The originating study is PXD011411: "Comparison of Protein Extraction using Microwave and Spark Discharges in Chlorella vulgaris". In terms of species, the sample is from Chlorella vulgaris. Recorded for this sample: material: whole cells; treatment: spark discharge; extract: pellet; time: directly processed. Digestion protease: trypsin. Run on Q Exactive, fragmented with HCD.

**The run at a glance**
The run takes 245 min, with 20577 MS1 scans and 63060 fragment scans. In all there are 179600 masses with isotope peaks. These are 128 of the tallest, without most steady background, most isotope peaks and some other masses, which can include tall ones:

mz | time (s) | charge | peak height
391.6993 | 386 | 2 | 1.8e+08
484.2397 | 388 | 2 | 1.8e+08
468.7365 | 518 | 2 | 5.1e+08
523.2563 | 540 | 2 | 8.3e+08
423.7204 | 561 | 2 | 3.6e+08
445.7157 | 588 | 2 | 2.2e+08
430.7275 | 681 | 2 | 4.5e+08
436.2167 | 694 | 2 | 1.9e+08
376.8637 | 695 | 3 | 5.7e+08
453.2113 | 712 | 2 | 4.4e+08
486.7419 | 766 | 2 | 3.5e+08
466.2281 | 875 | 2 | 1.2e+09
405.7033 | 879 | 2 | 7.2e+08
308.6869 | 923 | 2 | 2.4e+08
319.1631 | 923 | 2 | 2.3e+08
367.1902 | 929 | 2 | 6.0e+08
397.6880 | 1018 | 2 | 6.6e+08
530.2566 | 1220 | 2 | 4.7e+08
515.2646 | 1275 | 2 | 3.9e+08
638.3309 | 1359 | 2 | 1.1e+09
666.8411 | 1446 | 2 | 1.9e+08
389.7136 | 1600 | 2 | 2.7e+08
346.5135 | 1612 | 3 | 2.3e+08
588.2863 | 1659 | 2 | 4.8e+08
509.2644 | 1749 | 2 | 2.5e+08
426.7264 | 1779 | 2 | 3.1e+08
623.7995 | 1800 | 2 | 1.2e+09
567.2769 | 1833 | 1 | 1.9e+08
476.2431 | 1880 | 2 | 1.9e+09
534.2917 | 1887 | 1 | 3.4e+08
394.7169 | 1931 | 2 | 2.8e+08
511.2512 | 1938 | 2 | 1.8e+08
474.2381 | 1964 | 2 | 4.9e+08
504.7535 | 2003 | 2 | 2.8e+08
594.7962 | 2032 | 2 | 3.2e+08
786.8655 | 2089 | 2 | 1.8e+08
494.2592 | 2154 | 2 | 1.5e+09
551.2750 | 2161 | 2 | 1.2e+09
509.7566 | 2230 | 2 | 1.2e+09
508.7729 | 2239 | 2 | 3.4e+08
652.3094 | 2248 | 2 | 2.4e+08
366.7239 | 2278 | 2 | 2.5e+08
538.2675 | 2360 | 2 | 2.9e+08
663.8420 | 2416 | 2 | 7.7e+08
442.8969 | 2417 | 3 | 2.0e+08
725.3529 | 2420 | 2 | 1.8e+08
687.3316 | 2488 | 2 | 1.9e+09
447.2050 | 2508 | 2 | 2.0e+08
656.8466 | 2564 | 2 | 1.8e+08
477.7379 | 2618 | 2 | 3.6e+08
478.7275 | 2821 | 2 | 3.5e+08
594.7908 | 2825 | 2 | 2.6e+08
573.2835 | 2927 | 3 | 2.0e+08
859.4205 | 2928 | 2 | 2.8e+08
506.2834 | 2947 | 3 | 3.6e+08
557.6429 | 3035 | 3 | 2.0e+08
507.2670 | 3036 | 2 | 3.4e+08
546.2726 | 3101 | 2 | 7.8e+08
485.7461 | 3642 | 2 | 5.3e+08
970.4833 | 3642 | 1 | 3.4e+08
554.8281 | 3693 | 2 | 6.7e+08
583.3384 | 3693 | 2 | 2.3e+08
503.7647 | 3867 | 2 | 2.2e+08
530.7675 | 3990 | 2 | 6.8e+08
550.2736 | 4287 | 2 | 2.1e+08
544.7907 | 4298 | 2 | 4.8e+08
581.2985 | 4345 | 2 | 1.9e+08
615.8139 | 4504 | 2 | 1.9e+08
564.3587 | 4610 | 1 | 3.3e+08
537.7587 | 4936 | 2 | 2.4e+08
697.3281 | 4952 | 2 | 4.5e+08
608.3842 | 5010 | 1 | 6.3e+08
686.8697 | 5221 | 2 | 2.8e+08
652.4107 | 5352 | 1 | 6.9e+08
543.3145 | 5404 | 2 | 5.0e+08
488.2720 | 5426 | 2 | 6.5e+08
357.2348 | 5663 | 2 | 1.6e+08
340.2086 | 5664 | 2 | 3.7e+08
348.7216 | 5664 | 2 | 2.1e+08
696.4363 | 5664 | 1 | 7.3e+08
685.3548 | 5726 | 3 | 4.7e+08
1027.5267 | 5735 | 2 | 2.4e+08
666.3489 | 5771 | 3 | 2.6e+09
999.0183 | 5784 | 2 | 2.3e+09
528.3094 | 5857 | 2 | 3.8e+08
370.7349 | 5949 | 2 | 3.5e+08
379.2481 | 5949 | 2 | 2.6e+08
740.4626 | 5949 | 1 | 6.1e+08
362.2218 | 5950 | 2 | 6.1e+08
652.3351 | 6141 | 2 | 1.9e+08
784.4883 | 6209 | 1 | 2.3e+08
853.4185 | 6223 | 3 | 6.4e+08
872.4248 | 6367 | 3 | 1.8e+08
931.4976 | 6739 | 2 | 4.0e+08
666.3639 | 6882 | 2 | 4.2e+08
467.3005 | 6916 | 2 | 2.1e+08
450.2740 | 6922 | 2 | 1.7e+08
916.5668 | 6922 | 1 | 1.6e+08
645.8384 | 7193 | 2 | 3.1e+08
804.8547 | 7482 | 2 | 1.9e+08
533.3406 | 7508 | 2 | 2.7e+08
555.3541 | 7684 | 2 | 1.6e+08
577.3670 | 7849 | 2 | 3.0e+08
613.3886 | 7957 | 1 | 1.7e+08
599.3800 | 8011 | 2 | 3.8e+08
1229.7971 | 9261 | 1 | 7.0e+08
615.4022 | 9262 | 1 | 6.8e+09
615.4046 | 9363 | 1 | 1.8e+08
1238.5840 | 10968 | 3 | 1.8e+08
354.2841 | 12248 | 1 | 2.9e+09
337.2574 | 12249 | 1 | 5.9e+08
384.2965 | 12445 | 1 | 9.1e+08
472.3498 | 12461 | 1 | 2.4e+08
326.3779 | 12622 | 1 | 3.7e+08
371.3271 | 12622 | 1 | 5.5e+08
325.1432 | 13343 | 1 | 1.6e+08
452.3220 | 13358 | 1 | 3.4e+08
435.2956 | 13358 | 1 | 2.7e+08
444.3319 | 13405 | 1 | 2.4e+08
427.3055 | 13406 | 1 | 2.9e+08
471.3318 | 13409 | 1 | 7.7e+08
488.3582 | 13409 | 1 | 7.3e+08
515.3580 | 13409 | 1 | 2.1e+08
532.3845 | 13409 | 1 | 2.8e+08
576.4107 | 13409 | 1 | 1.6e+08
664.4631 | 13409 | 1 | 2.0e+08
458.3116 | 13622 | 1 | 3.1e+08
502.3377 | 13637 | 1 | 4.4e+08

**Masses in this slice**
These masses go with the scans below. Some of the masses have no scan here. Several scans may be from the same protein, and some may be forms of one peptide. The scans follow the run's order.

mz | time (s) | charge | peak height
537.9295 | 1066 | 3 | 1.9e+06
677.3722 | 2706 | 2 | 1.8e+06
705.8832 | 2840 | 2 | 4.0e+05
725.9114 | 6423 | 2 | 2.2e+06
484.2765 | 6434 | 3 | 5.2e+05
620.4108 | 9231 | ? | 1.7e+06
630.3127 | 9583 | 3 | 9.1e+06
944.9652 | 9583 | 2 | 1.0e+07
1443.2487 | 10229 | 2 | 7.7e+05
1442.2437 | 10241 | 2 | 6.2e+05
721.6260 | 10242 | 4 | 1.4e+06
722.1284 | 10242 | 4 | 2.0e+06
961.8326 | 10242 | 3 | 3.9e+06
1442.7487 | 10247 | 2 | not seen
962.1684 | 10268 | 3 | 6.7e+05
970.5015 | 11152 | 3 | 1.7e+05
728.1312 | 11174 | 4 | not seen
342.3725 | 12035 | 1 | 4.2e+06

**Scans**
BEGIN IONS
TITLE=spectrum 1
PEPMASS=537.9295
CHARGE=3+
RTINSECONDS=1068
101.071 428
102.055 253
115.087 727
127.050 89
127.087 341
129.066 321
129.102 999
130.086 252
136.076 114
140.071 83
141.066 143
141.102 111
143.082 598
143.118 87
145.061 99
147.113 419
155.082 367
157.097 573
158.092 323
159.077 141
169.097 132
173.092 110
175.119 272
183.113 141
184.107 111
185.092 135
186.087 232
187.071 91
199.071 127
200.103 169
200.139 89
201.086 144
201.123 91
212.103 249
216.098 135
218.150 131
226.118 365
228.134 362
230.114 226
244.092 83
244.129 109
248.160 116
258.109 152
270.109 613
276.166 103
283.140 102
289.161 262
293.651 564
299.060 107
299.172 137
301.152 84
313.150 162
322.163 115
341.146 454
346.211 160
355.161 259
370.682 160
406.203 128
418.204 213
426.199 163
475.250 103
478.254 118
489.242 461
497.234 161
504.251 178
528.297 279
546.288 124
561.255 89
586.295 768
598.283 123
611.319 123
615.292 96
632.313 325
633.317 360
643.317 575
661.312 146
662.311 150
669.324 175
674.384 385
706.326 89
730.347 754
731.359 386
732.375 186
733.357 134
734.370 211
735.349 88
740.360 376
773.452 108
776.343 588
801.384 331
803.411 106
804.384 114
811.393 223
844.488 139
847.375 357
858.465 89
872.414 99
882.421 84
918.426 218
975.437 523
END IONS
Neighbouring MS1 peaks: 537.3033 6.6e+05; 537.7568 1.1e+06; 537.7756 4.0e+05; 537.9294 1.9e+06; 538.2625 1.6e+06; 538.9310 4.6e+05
Marked peaks:
immonium Q 101.071
immonium E 102.055
a2 115.087
b2 143.082
y1-NH3 158.092
y1 175.119
b4-NH3++ 185.092
internal ASG 216.098
internal GPA 226.118
a3 230.114
b3 258.109
y2 289.161
y5++ 293.651
internal ASGP 313.150
y6++ 322.163
internal PQQ[+0.9840] 355.161
b7++ 370.682
b8++ 406.203
y3 418.204
internal PQQ[+0.9840]A 426.199
y4 489.242
internal PQQ[+0.9840]AA 497.234
y5 586.295
b6 611.319
y6 643.317
b14++ 662.311
y13-NH3++ 669.324
y7 730.347
y14++ 735.349
b7 740.360
y8 801.384
b8 811.393
y9 872.414
b9 882.421
Plausible peptides:
- AADKPQQ[+0.9840]AASGPAENR (0.90)
- AADKPQ[+0.9840]QAASGPAENR (0.10)
The doubt is over which residue is modified.
From: HTH La-type RNA-binding domain-containing protein (D9Q98_006630, A0A9D4TKN8)

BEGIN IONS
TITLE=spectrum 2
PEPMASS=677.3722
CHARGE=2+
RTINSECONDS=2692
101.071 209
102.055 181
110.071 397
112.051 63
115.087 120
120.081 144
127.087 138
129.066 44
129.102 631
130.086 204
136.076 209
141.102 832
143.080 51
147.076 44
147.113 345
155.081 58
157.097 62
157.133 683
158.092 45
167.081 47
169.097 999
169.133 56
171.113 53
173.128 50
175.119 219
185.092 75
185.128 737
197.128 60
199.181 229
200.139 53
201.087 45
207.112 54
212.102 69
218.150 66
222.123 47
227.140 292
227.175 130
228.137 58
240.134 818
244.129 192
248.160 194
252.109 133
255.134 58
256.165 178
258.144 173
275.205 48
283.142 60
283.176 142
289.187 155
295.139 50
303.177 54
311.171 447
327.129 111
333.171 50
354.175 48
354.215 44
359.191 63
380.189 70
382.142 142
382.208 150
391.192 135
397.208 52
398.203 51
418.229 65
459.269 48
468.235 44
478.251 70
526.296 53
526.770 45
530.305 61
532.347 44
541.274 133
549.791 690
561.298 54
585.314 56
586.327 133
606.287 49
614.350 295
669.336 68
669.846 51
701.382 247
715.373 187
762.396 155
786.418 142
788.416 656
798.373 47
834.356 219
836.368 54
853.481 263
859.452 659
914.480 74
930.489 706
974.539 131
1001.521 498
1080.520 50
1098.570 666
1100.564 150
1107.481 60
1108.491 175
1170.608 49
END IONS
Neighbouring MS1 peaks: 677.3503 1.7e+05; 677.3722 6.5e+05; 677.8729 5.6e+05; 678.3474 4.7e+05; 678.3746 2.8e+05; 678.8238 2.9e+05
Marked peaks:
immonium E 102.055
y1-H2O 129.102
y1-NH3 130.086
y1 147.113
a2 157.133
b2 185.128
y2-H2O 200.139
y2 218.150
internal APA 240.134
b3 256.165
y3 289.187
internal APAA 311.171
internal PVEA 397.208
internal PAAAS 398.203
y4 418.229
y12-NH3++ 541.274
y12++ 549.791
y13++ 585.314
y6 614.350
y7 701.382
y8 788.416
y9 859.452
y10 930.489
y11 1001.521
y12 1098.570
Plausible peptides:
- AIAPAAASSPVEAAK (0.99)
From: HTH La-type RNA-binding domain-containing protein (D9Q98_006630, A0A9D4TKN8)

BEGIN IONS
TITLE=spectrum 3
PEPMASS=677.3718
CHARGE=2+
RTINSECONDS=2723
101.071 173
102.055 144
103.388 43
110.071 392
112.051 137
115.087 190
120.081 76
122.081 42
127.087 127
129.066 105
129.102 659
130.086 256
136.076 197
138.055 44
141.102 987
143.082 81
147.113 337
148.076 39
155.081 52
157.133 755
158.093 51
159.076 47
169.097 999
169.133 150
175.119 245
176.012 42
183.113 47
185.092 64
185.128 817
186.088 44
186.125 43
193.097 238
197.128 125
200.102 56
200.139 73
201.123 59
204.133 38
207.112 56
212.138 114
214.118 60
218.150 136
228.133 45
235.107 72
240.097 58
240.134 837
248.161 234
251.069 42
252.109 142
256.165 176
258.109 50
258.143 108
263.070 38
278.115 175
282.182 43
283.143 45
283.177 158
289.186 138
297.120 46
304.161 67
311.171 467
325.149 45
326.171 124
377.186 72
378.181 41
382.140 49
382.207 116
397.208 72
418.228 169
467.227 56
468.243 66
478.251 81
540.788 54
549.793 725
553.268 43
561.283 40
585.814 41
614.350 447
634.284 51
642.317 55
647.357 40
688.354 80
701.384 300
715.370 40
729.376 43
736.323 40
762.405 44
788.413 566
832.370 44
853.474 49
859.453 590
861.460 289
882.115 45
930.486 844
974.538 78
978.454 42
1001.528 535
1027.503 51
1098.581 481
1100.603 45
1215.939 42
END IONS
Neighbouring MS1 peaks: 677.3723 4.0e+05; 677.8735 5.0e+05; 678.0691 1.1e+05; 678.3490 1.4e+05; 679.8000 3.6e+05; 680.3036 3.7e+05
Same precursor as scan 2. Shared peaks include that scan's y6, y7, y8, y9, y10, y11, y12 and y12++.
Marked peaks:
immonium E 102.055
internal AA-CO 115.087
y1-H2O 129.102
y1-NH3 130.086
internal AP-CO 141.102
internal AA 143.082
y1 147.113
a2 157.133
internal AS 159.076
internal AP 169.097
internal PV-CO 169.133
internal SP 185.092
b2 185.128
internal PV 197.128
y2-H2O 200.139
y2-NH3 201.123
internal AAA 214.118
y2 218.150
internal APA 240.134
b3 256.165
internal IAP 282.182
y3 289.186
internal APAA 311.171
internal PVE 326.171
internal PVEA 397.208
y4 418.228
internal PVEAA 468.243
y12-H2O++ 540.788
y12++ 549.793
y6 614.350
y7 701.384
y8 788.413
y9 859.453
y10 930.486
y11 1001.528
y12 1098.581
Plausible peptides:
- AIAPAAASSPVEAAK (0.99)
From: HTH La-type RNA-binding domain-containing protein (D9Q98_006630, A0A9D4TKN8)

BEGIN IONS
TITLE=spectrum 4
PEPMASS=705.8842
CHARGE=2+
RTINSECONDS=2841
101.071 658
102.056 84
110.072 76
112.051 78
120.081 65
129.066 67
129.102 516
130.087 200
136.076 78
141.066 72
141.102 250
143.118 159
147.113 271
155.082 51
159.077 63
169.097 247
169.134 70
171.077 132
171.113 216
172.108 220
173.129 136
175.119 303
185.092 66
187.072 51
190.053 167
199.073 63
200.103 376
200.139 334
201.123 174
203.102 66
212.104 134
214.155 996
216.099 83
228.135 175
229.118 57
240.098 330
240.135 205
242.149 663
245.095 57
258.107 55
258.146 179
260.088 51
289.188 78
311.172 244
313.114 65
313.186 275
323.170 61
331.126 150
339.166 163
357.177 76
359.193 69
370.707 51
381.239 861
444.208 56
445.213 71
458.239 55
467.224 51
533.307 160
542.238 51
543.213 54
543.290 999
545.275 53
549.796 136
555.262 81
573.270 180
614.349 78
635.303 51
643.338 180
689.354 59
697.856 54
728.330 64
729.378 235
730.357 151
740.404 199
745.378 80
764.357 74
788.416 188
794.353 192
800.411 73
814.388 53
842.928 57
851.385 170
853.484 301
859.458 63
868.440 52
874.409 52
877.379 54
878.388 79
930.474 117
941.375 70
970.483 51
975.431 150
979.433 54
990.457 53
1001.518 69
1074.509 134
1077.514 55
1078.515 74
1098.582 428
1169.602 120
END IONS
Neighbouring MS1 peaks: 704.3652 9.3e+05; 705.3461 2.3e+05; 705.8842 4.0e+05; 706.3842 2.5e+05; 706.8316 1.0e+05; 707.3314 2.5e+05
Compared with scan 2, this peptide measures about 57.02 Da heavier. The peaks in common include that scan's y3, y6, y8, y9, y10, y11, y12 and y12++. Shifted by that mass: scan 2's b2 to 242.149, b3 to 313.186.
Marked peaks:
a1 101.071
immonium E 102.056
b1 129.066
y1-H2O 129.102
y1-NH3 130.087
y1 147.113
y2-H2O 200.139
y2-NH3 201.123
a2 214.155
internal APA 240.135
b2 242.149
y3 289.188
internal APAA 311.172
b3 313.186
y12++ 549.796
y6 614.349
y8 788.416
y9 859.458
y10 930.474
y11 1001.518
y12 1098.582
y13 1169.602
Plausible peptides:
- [+57.0215]-AIAPAAASSPVEAAK (0.85)
From: HTH La-type RNA-binding domain-containing protein (D9Q98_006630, A0A9D4TKN8)

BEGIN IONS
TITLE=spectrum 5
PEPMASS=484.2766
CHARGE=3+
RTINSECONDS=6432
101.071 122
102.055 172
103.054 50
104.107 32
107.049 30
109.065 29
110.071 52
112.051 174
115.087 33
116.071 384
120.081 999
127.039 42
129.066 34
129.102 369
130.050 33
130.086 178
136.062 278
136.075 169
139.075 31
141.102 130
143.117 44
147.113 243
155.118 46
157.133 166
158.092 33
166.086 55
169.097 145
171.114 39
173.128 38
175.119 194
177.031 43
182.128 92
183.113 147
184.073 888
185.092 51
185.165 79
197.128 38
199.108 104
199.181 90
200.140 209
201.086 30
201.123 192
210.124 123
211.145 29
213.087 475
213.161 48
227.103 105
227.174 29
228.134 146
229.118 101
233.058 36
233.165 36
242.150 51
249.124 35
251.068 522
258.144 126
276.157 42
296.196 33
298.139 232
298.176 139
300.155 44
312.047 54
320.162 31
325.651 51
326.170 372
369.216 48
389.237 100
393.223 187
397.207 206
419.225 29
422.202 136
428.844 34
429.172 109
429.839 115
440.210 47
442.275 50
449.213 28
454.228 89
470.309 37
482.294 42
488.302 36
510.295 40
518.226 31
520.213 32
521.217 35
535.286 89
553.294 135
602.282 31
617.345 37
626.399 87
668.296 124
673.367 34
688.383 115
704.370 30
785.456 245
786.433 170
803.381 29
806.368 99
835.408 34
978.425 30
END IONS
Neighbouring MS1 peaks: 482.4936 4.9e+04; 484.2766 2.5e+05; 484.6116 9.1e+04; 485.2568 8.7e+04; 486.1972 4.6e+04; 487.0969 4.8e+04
Marked peaks:
a1 101.071
immonium E 102.055
y1-H2O 129.102
y1-NH3 130.086
y1 147.113
a2 200.140
b2-H2O 210.124
b2 228.134
y2-H2O 258.144
y2 276.157
y3 389.237
y7++ 393.223
b4-H2O 422.202
b4 440.210
y4 488.302
b5-H2O 535.286
b5 553.294
y5 617.345
y6 688.383
y7 785.456
Plausible peptides:
- QVPDILPAEVLEK (0.99)
From: NAD(P)H dehydrogenase (quinone) (D9Q98_006859, A0A9D4TIZ9)

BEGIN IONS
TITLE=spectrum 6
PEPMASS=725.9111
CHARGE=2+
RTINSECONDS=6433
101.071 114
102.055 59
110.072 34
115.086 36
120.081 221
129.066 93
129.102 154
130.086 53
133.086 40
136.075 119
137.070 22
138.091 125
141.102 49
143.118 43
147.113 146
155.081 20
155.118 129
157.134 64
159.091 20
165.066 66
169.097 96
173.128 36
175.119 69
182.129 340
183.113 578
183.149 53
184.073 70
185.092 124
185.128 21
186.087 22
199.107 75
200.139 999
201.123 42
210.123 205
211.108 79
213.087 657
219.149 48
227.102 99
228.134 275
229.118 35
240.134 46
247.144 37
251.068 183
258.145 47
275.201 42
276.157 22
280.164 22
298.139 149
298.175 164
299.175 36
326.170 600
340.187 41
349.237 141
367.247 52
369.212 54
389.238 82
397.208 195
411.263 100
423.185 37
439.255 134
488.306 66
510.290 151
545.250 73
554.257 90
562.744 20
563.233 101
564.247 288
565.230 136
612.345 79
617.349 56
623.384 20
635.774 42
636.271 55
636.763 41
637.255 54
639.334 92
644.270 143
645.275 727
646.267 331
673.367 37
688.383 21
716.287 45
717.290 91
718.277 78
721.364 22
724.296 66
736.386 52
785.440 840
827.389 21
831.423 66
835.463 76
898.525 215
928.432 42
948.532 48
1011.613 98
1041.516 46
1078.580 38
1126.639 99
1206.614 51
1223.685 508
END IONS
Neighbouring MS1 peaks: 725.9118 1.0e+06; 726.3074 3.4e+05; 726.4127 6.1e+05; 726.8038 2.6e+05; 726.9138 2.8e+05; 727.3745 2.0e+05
Same neutral mass as scan 5, at another charge and at about the same time. Recurring here: that scan's b2, y1, y2, y3, y4, y5, y6 and y7.
Marked peaks:
a1 101.071
immonium E 102.055
y1-H2O 129.102
y1-NH3 130.086
y1 147.113
a2 200.139
b2-H2O 210.123
b2-NH3 211.108
b2 228.134
y2-H2O 258.145
y2 276.157
internal PAE 298.139
internal PDI 326.170
y3 389.238
internal PAEV 397.208
b4-NH3 423.185
internal PDIL 439.255
y4 488.306
internal PAEVL 510.290
y11++ 612.345
y5 617.349
internal PAEVLE 639.334
y6 688.383
y7 785.440
y8 898.525
y9 1011.613
y10 1126.639
y11 1223.685
Plausible peptides:
- QVPDILPAEVLEK (0.99)
From: NAD(P)H dehydrogenase (quinone) (D9Q98_006859, A0A9D4TIZ9)

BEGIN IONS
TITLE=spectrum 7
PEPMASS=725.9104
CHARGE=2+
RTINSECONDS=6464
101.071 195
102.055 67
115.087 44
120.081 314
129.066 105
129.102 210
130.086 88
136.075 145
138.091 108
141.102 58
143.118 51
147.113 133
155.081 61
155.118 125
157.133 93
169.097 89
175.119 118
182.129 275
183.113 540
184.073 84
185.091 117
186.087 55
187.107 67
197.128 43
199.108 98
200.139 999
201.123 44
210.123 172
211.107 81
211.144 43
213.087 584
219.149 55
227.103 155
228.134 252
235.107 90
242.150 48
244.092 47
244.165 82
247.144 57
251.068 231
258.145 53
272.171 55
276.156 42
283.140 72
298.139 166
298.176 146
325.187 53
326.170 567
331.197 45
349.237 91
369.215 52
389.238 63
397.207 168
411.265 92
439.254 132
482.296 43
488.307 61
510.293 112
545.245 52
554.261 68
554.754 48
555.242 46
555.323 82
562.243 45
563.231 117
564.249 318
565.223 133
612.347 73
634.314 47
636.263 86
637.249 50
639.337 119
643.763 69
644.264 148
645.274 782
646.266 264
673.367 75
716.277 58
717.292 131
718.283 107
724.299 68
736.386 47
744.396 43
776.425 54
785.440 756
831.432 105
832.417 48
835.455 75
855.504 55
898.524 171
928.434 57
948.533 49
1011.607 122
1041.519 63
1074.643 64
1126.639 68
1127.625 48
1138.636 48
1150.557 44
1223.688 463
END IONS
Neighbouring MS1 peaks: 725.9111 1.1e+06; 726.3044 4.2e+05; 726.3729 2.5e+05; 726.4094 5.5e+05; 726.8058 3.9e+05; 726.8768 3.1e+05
Same precursor as scan 6. The peaks in common include that scan's y3, y4, y7, y8, y9, y10, y11 and y11++.
Marked peaks:
a1 101.071
immonium E 102.055
y1-H2O 129.102
y1-NH3 130.086
y1 147.113
a2 200.139
b2-H2O 210.123
b2-NH3 211.107
b2 228.134
y2-H2O 258.145
y2 276.156
internal PAE 298.139
b3 325.187
internal PDI 326.170
y3 389.238
internal PAEV 397.207
internal PDIL 439.254
y4 488.307
internal PAEVL 510.293
y11++ 612.347
internal PAEVLE 639.337
y7 785.440
y8 898.524
y9 1011.607
y10 1126.639
y11 1223.688
Plausible peptides:
- QVPDILPAEVLEK (0.98)
From: NAD(P)H dehydrogenase (quinone) (D9Q98_006859, A0A9D4TIZ9)

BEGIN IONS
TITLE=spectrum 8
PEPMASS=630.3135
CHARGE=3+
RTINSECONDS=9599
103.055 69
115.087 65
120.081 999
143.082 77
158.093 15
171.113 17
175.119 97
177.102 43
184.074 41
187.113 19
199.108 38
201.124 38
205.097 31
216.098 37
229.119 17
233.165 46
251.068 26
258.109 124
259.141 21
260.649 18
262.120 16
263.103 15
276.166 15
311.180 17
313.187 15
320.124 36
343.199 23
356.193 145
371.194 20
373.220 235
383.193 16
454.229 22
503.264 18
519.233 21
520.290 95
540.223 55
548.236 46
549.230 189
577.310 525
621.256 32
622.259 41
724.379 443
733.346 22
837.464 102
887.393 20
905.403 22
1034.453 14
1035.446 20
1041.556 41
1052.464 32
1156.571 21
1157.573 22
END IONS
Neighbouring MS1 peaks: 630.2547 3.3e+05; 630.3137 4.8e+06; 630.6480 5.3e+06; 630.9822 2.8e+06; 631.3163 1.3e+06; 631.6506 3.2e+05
Marked peaks:
a2 115.087
immonium F 120.081
b2 143.082
y1-NH3 158.093
internal PT-CO 171.113
y1 175.119
internal GF-CO 177.102
y3++ 187.113
internal PT 199.108
internal DL-CO 201.124
internal GF 205.097
internal TN 216.098
internal DL 229.119
b3 258.109
y2-NH3 259.141
y4++ 260.649
internal NF 262.120
internal FD 263.103
y2 276.166
internal FDG 320.124
a4 343.199
y3-NH3 356.193
b4 371.194
y3 373.220
b5-H2O 454.229
y4-NH3 503.264
y4 520.290
y5 577.310
y6 724.379
b7 733.346
y7 837.464
b9-H2O 887.393
b9 905.403
b10-H2O 1034.453
b10-NH3 1035.446
y9 1041.556
b10 1052.464
y10 1156.571
y10 M+1 1157.573
Plausible peptides:
- AADLTNFDGFLFGFPTR (0.99)
From: NAD(P)H dehydrogenase (quinone) (D9Q98_006859, A0A9D4TIZ9)

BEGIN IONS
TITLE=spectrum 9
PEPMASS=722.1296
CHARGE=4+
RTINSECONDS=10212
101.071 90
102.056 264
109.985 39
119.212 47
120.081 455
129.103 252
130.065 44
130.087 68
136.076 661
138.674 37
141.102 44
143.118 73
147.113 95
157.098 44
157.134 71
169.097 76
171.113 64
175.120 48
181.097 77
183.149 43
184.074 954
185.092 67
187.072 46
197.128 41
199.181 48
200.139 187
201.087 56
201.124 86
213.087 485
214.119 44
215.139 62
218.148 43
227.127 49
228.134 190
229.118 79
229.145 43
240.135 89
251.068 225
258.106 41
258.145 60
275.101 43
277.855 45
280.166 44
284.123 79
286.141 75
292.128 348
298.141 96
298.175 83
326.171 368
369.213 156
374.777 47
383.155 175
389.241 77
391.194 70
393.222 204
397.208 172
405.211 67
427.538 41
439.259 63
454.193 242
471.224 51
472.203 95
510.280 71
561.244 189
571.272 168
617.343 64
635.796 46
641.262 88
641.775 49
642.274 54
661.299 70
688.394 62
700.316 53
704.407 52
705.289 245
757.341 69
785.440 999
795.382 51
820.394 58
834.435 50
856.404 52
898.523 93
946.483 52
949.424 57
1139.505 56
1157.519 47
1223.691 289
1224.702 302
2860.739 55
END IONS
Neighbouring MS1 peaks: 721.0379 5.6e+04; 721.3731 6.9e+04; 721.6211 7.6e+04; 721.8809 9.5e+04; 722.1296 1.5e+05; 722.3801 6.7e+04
Marked peaks:
immonium Q 101.071
a1 102.056
y1-H2O 129.103
y2-NH3++ 130.065
y1-NH3 130.087
immonium Y 136.076
y1 147.113
b2 187.072
a3 258.145
b3 286.141
internal PAE 298.141
internal PDI 326.171
b4-H2O 383.155
y3 389.241
internal YQV 391.194
y7++ 393.222
internal PAEV 397.208
internal IYQ 405.211
internal PDIL 439.259
b5-H2O 454.193
b5 472.203
b6 571.272
y5 617.343
y6 688.394
b7 700.316
b8 757.341
y7 785.440
b9 856.404
y8 898.523
b12-H2O 1139.505
b12 1157.519
y11 1223.691
y11 M+1 1224.702
Plausible peptides:
- EGVDAVEGVEATIYQVPDILPAEVLEK selected as M+2 (0.98)
From: NAD(P)H dehydrogenase (quinone) (D9Q98_006859, A0A9D4TIZ9)

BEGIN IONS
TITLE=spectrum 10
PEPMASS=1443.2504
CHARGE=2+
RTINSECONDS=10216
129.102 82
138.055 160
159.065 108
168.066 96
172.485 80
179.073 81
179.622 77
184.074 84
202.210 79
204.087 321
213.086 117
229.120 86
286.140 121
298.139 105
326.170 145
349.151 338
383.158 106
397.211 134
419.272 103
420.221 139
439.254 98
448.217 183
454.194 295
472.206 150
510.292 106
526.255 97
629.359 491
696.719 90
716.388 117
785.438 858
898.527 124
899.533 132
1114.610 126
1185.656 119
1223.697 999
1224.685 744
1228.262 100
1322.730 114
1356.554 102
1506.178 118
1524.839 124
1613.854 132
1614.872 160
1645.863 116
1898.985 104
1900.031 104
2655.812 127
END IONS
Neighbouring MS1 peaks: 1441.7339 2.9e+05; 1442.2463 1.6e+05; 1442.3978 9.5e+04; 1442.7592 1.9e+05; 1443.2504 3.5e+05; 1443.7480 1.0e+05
Marked peaks:
y1-H2O 129.102
b3 286.140
internal PAE 298.139
internal PDI 326.170
b4-H2O 383.158
internal PAEV 397.211
internal PDIL 439.254
b5-H2O 454.194
b5 472.206
internal PAEVL 510.292
y7 785.438
y8 898.527
y8 M+1 899.533
y11 1223.697
y12 1322.730
y14 1613.854
Plausible peptides:
- EGVDAVEGVEATIYQVPDILPAEVLEK selected as M+2 (0.80)
- EGVDAVEGVEATIYQ[+0.9840]VPDILPAEVLEK selected as M+1 (0.10)
The extra dalton could be deamidation or an isotope peak.
From: NAD(P)H dehydrogenase (quinone) (D9Q98_006859, A0A9D4TIZ9)

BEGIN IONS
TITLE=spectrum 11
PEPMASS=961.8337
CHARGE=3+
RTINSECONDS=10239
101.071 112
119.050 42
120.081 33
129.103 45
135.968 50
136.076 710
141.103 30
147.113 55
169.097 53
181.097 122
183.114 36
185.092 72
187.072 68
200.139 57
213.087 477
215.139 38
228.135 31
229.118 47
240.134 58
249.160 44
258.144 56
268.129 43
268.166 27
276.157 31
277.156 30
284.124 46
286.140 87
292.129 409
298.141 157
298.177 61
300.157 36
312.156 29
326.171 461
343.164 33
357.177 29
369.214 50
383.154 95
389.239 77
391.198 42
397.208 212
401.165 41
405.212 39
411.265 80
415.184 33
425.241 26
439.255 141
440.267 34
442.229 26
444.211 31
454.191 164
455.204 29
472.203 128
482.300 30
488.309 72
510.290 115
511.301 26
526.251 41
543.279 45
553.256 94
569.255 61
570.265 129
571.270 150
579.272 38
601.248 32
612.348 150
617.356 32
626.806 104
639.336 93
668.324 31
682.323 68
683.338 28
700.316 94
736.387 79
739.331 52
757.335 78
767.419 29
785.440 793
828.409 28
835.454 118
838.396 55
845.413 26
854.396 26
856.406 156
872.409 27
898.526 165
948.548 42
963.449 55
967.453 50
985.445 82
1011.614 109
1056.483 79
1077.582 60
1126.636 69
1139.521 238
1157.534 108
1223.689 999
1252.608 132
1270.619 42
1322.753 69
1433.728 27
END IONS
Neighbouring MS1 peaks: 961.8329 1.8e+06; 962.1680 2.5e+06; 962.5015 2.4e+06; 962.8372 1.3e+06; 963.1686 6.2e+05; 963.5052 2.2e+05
Relative to scan 5, the neutral mass is about 1432.67 Da heavier. The peaks in common include that scan's y1, y2, y3, y4, y5 and y7.
Marked peaks:
immonium Q 101.071
y1-H2O 129.103
immonium Y 136.076
internal PA-CO 141.103
y1 147.113
internal PA 169.097
internal PD-CO 185.092
b2 187.072
internal QV-CO 200.139
internal PD 213.087
internal TI 215.139
internal QV 228.135
internal VE 229.118
internal IY-CO 249.160
a3 258.144
b3-H2O 268.129
y2 276.157
internal IY 277.156
b3 286.140
internal YQ 292.129
internal PAE 298.141
internal AVE 300.157
internal VPD 312.156
internal PDI 326.171
internal GVDA 343.164
internal AVEG 357.177
b4-H2O 383.154
y3 389.239
internal YQV 391.198
internal PAEV 397.208
b4 401.165
internal IYQ 405.212
internal DAVE 415.184
internal VPDI 425.241
internal PDIL 439.255
a5 444.211
b5-H2O 454.191
b5 472.203
y4 488.309
internal PAEVL 510.290
a6 543.279
b6 571.270
y11++ 612.348
y5 617.356
internal PAEVLE 639.336
b7 700.316
b8-H2O 739.331
b8 757.335
y7 785.440
a9 828.409
b9-H2O 838.396
b9 856.406
y8 898.526
b10 985.445
y9 1011.614
b11 1056.483
y10 1126.636
b12-H2O 1139.521
b12 1157.534
y11 1223.689
b13-H2O 1252.608
b13 1270.619
y12 1322.753
Plausible peptides:
- EGVDAVEGVEATIYQVPDILPAEVLEK (0.99)
From: NAD(P)H dehydrogenase (quinone) (D9Q98_006859, A0A9D4TIZ9)

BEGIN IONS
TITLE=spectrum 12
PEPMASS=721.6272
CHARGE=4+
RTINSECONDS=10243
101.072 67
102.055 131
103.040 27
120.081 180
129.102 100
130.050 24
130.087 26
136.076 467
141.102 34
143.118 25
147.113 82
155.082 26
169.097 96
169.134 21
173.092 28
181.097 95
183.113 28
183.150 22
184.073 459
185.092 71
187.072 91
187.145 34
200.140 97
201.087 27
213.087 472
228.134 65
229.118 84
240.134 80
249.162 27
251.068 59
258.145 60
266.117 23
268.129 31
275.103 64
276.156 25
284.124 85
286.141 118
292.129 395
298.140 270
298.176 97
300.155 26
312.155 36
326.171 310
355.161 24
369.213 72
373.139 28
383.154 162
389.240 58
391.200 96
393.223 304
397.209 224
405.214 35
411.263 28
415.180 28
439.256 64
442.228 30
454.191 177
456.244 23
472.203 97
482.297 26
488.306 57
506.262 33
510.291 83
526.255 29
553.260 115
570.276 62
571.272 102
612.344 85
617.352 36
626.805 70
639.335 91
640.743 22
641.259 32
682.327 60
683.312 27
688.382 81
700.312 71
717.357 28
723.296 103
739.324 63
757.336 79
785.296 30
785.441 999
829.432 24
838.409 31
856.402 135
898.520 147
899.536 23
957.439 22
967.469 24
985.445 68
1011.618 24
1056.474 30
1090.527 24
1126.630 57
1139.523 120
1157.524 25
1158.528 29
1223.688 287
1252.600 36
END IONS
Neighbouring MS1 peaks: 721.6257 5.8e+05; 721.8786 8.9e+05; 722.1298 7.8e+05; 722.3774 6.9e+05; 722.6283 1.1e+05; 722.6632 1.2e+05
The same neutral mass as scan 11, in a different charge state and at about the same time. The peaks in common include scan 11's y4, y5, y7, y8, y9, y10, y11 and y11++.
Marked peaks:
immonium Q 101.072
a1 102.055
y1-H2O 129.102
y1-NH3 130.087
immonium Y 136.076
internal PA-CO 141.102
y1 147.113
internal AT-H2O 155.082
internal PA 169.097
internal AT 173.092
internal PD-CO 185.092
b2 187.072
internal QV-CO 200.140
internal EA 201.087
internal PD 213.087
internal QV 228.134
internal VE 229.118
a3 258.145
b3-H2O 268.129
y2 276.156
b3 286.141
internal YQ 292.129
internal PAE 298.140
internal AVE 300.155
internal VPD 312.155
internal PDI 326.171
b4-H2O 383.154
y3 389.240
internal YQV 391.200
y7++ 393.223
internal PAEV 397.209
internal IYQ 405.214
internal DAVE 415.180
internal PDIL 439.256
b5-H2O 454.191
b5 472.203
y4 488.306
internal TIYQ 506.262
internal PAEVL 510.291
b6-H2O 553.260
b6 571.272
y11++ 612.344
y5 617.352
internal PAEVLE 639.335
y6 688.382
b7 700.312
b8-H2O 739.324
b8 757.336
y7 785.441
b9 856.402
y8 898.520
b10 985.445
y9 1011.618
b11 1056.474
y10 1126.630
b12-H2O 1139.523
b12 1157.524
b12 M+1 1158.528
y11 1223.688
b13-H2O 1252.600
Plausible peptides:
- EGVDAVEGVEATIYQVPDILPAEVLEK (0.99)
From: NAD(P)H dehydrogenase (quinone) (D9Q98_006859, A0A9D4TIZ9)

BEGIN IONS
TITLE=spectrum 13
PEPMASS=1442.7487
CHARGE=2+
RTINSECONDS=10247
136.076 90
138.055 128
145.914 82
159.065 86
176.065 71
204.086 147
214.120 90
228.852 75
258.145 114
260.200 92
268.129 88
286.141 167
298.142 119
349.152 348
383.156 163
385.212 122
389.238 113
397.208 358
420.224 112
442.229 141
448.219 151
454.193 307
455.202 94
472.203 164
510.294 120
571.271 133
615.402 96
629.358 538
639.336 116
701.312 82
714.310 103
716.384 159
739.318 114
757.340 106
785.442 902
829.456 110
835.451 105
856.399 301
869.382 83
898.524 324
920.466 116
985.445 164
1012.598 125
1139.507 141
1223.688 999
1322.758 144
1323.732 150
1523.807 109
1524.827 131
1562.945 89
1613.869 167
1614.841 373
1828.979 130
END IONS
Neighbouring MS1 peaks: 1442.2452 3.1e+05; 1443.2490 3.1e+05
Marked peaks:
immonium Y 136.076
a3 258.145
b3-H2O 268.129
b3 286.141
internal PAE 298.142
b4-H2O 383.156
y3 389.238
internal PAEV 397.208
b5-H2O 454.193
b5 472.203
internal PAEVL 510.294
b6 571.271
internal PAEVLE 639.336
b8-H2O 739.318
b8 757.340
y7 785.442
b9 856.399
y8 898.524
b10 985.445
b12-H2O 1139.507
y11 1223.688
y12 1322.758
y14 1613.869
Plausible peptides:
- EGVDAVEGVEATIYQVPDILPAEVLEK selected as M+1 (0.90)
From: NAD(P)H dehydrogenase (quinone) (D9Q98_006859, A0A9D4TIZ9)

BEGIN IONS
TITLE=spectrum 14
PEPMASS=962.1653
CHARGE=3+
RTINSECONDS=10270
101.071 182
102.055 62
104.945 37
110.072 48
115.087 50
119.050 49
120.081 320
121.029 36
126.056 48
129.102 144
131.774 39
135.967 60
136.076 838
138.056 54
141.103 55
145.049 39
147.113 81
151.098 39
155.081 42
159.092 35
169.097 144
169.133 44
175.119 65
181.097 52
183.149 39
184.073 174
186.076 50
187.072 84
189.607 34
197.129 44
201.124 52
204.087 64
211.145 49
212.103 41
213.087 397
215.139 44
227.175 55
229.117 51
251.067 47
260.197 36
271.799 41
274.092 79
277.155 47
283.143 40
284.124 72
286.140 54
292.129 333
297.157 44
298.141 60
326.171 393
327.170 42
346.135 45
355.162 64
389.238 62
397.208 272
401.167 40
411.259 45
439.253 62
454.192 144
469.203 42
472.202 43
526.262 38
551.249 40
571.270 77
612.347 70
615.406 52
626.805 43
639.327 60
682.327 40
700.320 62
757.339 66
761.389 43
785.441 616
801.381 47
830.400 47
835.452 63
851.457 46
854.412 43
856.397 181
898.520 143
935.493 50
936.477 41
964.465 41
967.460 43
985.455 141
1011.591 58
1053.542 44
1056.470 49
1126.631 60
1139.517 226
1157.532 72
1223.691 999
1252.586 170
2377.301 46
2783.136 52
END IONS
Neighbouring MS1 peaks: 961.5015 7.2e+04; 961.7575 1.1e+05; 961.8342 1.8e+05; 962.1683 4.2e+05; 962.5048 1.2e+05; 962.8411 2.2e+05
Marked peaks:
immonium Q 101.071
a1 102.055
y1-H2O 129.102
immonium Y 136.076
internal PA-CO 141.103
y1 147.113
internal PA 169.097
internal VP-CO 169.133
internal LP-CO 183.149
b2 187.072
internal VP 197.129
internal VE-CO 201.124
internal LP 211.145
internal PD 213.087
internal TI 215.139
internal IL 227.175
internal VE 229.117
internal IY 277.155
b3 286.140
internal YQ 292.129
internal PAE 298.141
internal PDI 326.171
y3 389.238
internal PAEV 397.208
b4 401.167
internal PDIL 439.253
b5-H2O 454.192
b5 472.202
b6 571.270
y11++ 612.347
b7 700.320
b8 757.339
y7 785.441
b9 856.397
y8 898.520
b10 985.455
y9 1011.591
b11 1056.470
y10 1126.631
b12-H2O 1139.517
b12 1157.532
y11 1223.691
b13-H2O 1252.586
Plausible peptides:
- EGVDAVEGVEATIYQVPDILPAEVLEK selected as M+1 (0.90)
- EGVDAVEGVEATIYQ[+0.9840]VPDILPAEVLEK (0.05)
The extra dalton could be deamidation or an isotope peak.
From: NAD(P)H dehydrogenase (quinone) (D9Q98_006859, A0A9D4TIZ9)

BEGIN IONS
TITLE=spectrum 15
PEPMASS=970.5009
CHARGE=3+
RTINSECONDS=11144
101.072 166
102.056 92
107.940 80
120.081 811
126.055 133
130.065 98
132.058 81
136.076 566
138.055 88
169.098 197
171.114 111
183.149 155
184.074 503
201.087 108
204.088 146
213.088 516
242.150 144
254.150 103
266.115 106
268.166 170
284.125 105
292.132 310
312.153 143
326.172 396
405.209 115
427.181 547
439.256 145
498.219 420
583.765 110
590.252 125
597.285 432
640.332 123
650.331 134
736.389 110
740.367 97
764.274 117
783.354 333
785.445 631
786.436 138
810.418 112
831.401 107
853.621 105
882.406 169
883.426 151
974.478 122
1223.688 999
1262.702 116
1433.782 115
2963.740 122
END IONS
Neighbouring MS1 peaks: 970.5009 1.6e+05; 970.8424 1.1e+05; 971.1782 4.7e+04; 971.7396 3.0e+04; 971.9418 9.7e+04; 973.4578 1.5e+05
Marked peaks:
immonium Q 101.072
immonium E 102.056
immonium Y 136.076
internal PA 169.098
internal AV 171.114
internal EA 201.087
b2 213.088
internal YQ 292.132
b3 312.153
internal PDI 326.172
b4 427.181
internal PDIL 439.256
b5 498.219
b6 597.285
b8 783.354
y7 785.445
b9 882.406
y11 1223.688
y13-NH3 1433.782
Plausible peptides:
- [+26.0157]-EGVDAVEGVEATIYQVPDILPAEVLEK (0.40)
From: NAD(P)H dehydrogenase (quinone) (D9Q98_006859, A0A9D4TIZ9), if the peptide is right

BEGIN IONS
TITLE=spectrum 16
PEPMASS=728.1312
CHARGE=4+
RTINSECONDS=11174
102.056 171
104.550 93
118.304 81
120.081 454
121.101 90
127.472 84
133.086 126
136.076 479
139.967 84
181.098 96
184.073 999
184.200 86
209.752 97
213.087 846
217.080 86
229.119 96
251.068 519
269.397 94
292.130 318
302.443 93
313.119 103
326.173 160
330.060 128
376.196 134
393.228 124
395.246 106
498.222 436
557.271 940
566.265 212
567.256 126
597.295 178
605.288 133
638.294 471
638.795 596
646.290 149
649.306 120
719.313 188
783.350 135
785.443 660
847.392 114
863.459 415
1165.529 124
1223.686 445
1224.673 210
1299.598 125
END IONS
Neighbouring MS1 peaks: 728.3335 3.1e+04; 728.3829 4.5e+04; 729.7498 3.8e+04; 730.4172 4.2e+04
Marked peaks:
immonium E 102.056
immonium Y 136.076
b2 213.087
internal PDI 326.173
y7++ 393.228
b5 498.222
b6 597.295
b8 783.350
y7 785.443
b12-H2O 1165.529
y11 1223.686
Plausible peptides:
- [+26.0157]-EGVDAVEGVEATIYQVPDILPAEVLEK (0.40)
From: NAD(P)H dehydrogenase (quinone) (D9Q98_006859, A0A9D4TIZ9), if the peptide is right

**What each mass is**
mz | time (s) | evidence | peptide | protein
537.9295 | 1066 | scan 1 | AADKPQQ[+0.9840]AASGPAENR (site uncertain) | HTH La-type RNA-binding domain-containing protein (A0A9D4TKN8)
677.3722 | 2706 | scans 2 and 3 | AIAPAAASSPVEAAK | HTH La-type RNA-binding domain-containing protein (A0A9D4TKN8)
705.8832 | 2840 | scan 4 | [+57.0215]-AIAPAAASSPVEAAK | HTH La-type RNA-binding domain-containing protein (A0A9D4TKN8)
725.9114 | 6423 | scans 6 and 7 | QVPDILPAEVLEK | NAD(P)H dehydrogenase (quinone) (A0A9D4TIZ9)
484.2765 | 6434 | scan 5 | QVPDILPAEVLEK | NAD(P)H dehydrogenase (quinone) (A0A9D4TIZ9)
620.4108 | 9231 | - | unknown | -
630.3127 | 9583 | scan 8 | AADLTNFDGFLFGFPTR | NAD(P)H dehydrogenase (quinone) (A0A9D4TIZ9)
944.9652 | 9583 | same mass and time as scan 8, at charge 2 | AADLTNFDGFLFGFPTR | NAD(P)H dehydrogenase (quinone) (A0A9D4TIZ9)
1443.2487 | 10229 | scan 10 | EGVDAVEGVEATIYQVPDILPAEVLEK selected as M+2 (uncertain) | NAD(P)H dehydrogenase (quinone) (A0A9D4TIZ9)
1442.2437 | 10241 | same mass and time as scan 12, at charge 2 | EGVDAVEGVEATIYQVPDILPAEVLEK | NAD(P)H dehydrogenase (quinone) (A0A9D4TIZ9)
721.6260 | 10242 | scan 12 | EGVDAVEGVEATIYQVPDILPAEVLEK | NAD(P)H dehydrogenase (quinone) (A0A9D4TIZ9)
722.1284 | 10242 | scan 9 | EGVDAVEGVEATIYQVPDILPAEVLEK selected as M+2 | NAD(P)H dehydrogenase (quinone) (A0A9D4TIZ9)
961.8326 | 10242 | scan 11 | EGVDAVEGVEATIYQVPDILPAEVLEK | NAD(P)H dehydrogenase (quinone) (A0A9D4TIZ9)
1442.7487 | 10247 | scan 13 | EGVDAVEGVEATIYQVPDILPAEVLEK selected as M+1 | NAD(P)H dehydrogenase (quinone) (A0A9D4TIZ9)
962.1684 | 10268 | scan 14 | EGVDAVEGVEATIYQVPDILPAEVLEK selected as M+1 | NAD(P)H dehydrogenase (quinone) (A0A9D4TIZ9)
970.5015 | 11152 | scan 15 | [+26.0157]-EGVDAVEGVEATIYQVPDILPAEVLEK (only a guess) | NAD(P)H dehydrogenase (quinone) (A0A9D4TIZ9), if the peptide is right
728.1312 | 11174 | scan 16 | [+26.0157]-EGVDAVEGVEATIYQVPDILPAEVLEK (only a guess) | NAD(P)H dehydrogenase (quinone) (A0A9D4TIZ9), if the peptide is right
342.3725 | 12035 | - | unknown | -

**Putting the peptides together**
- Scans 1, 2, 3 and 4: 2 peptides of HTH La-type RNA-binding domain-containing protein (D9Q98_006630, A0A9D4TKN8). These scans cover residues 96-126 of its 1188 residues.
- Scans 5, 6, 7, 8, 9, 10, 11, 12, 13 and 14: 3 peptides of NAD(P)H dehydrogenase (quinone) (D9Q98_006859, A0A9D4TIZ9). These scans cover residues 25-51 and 65-81 of its 202 residues. Scans 15 and 16 may belong here too.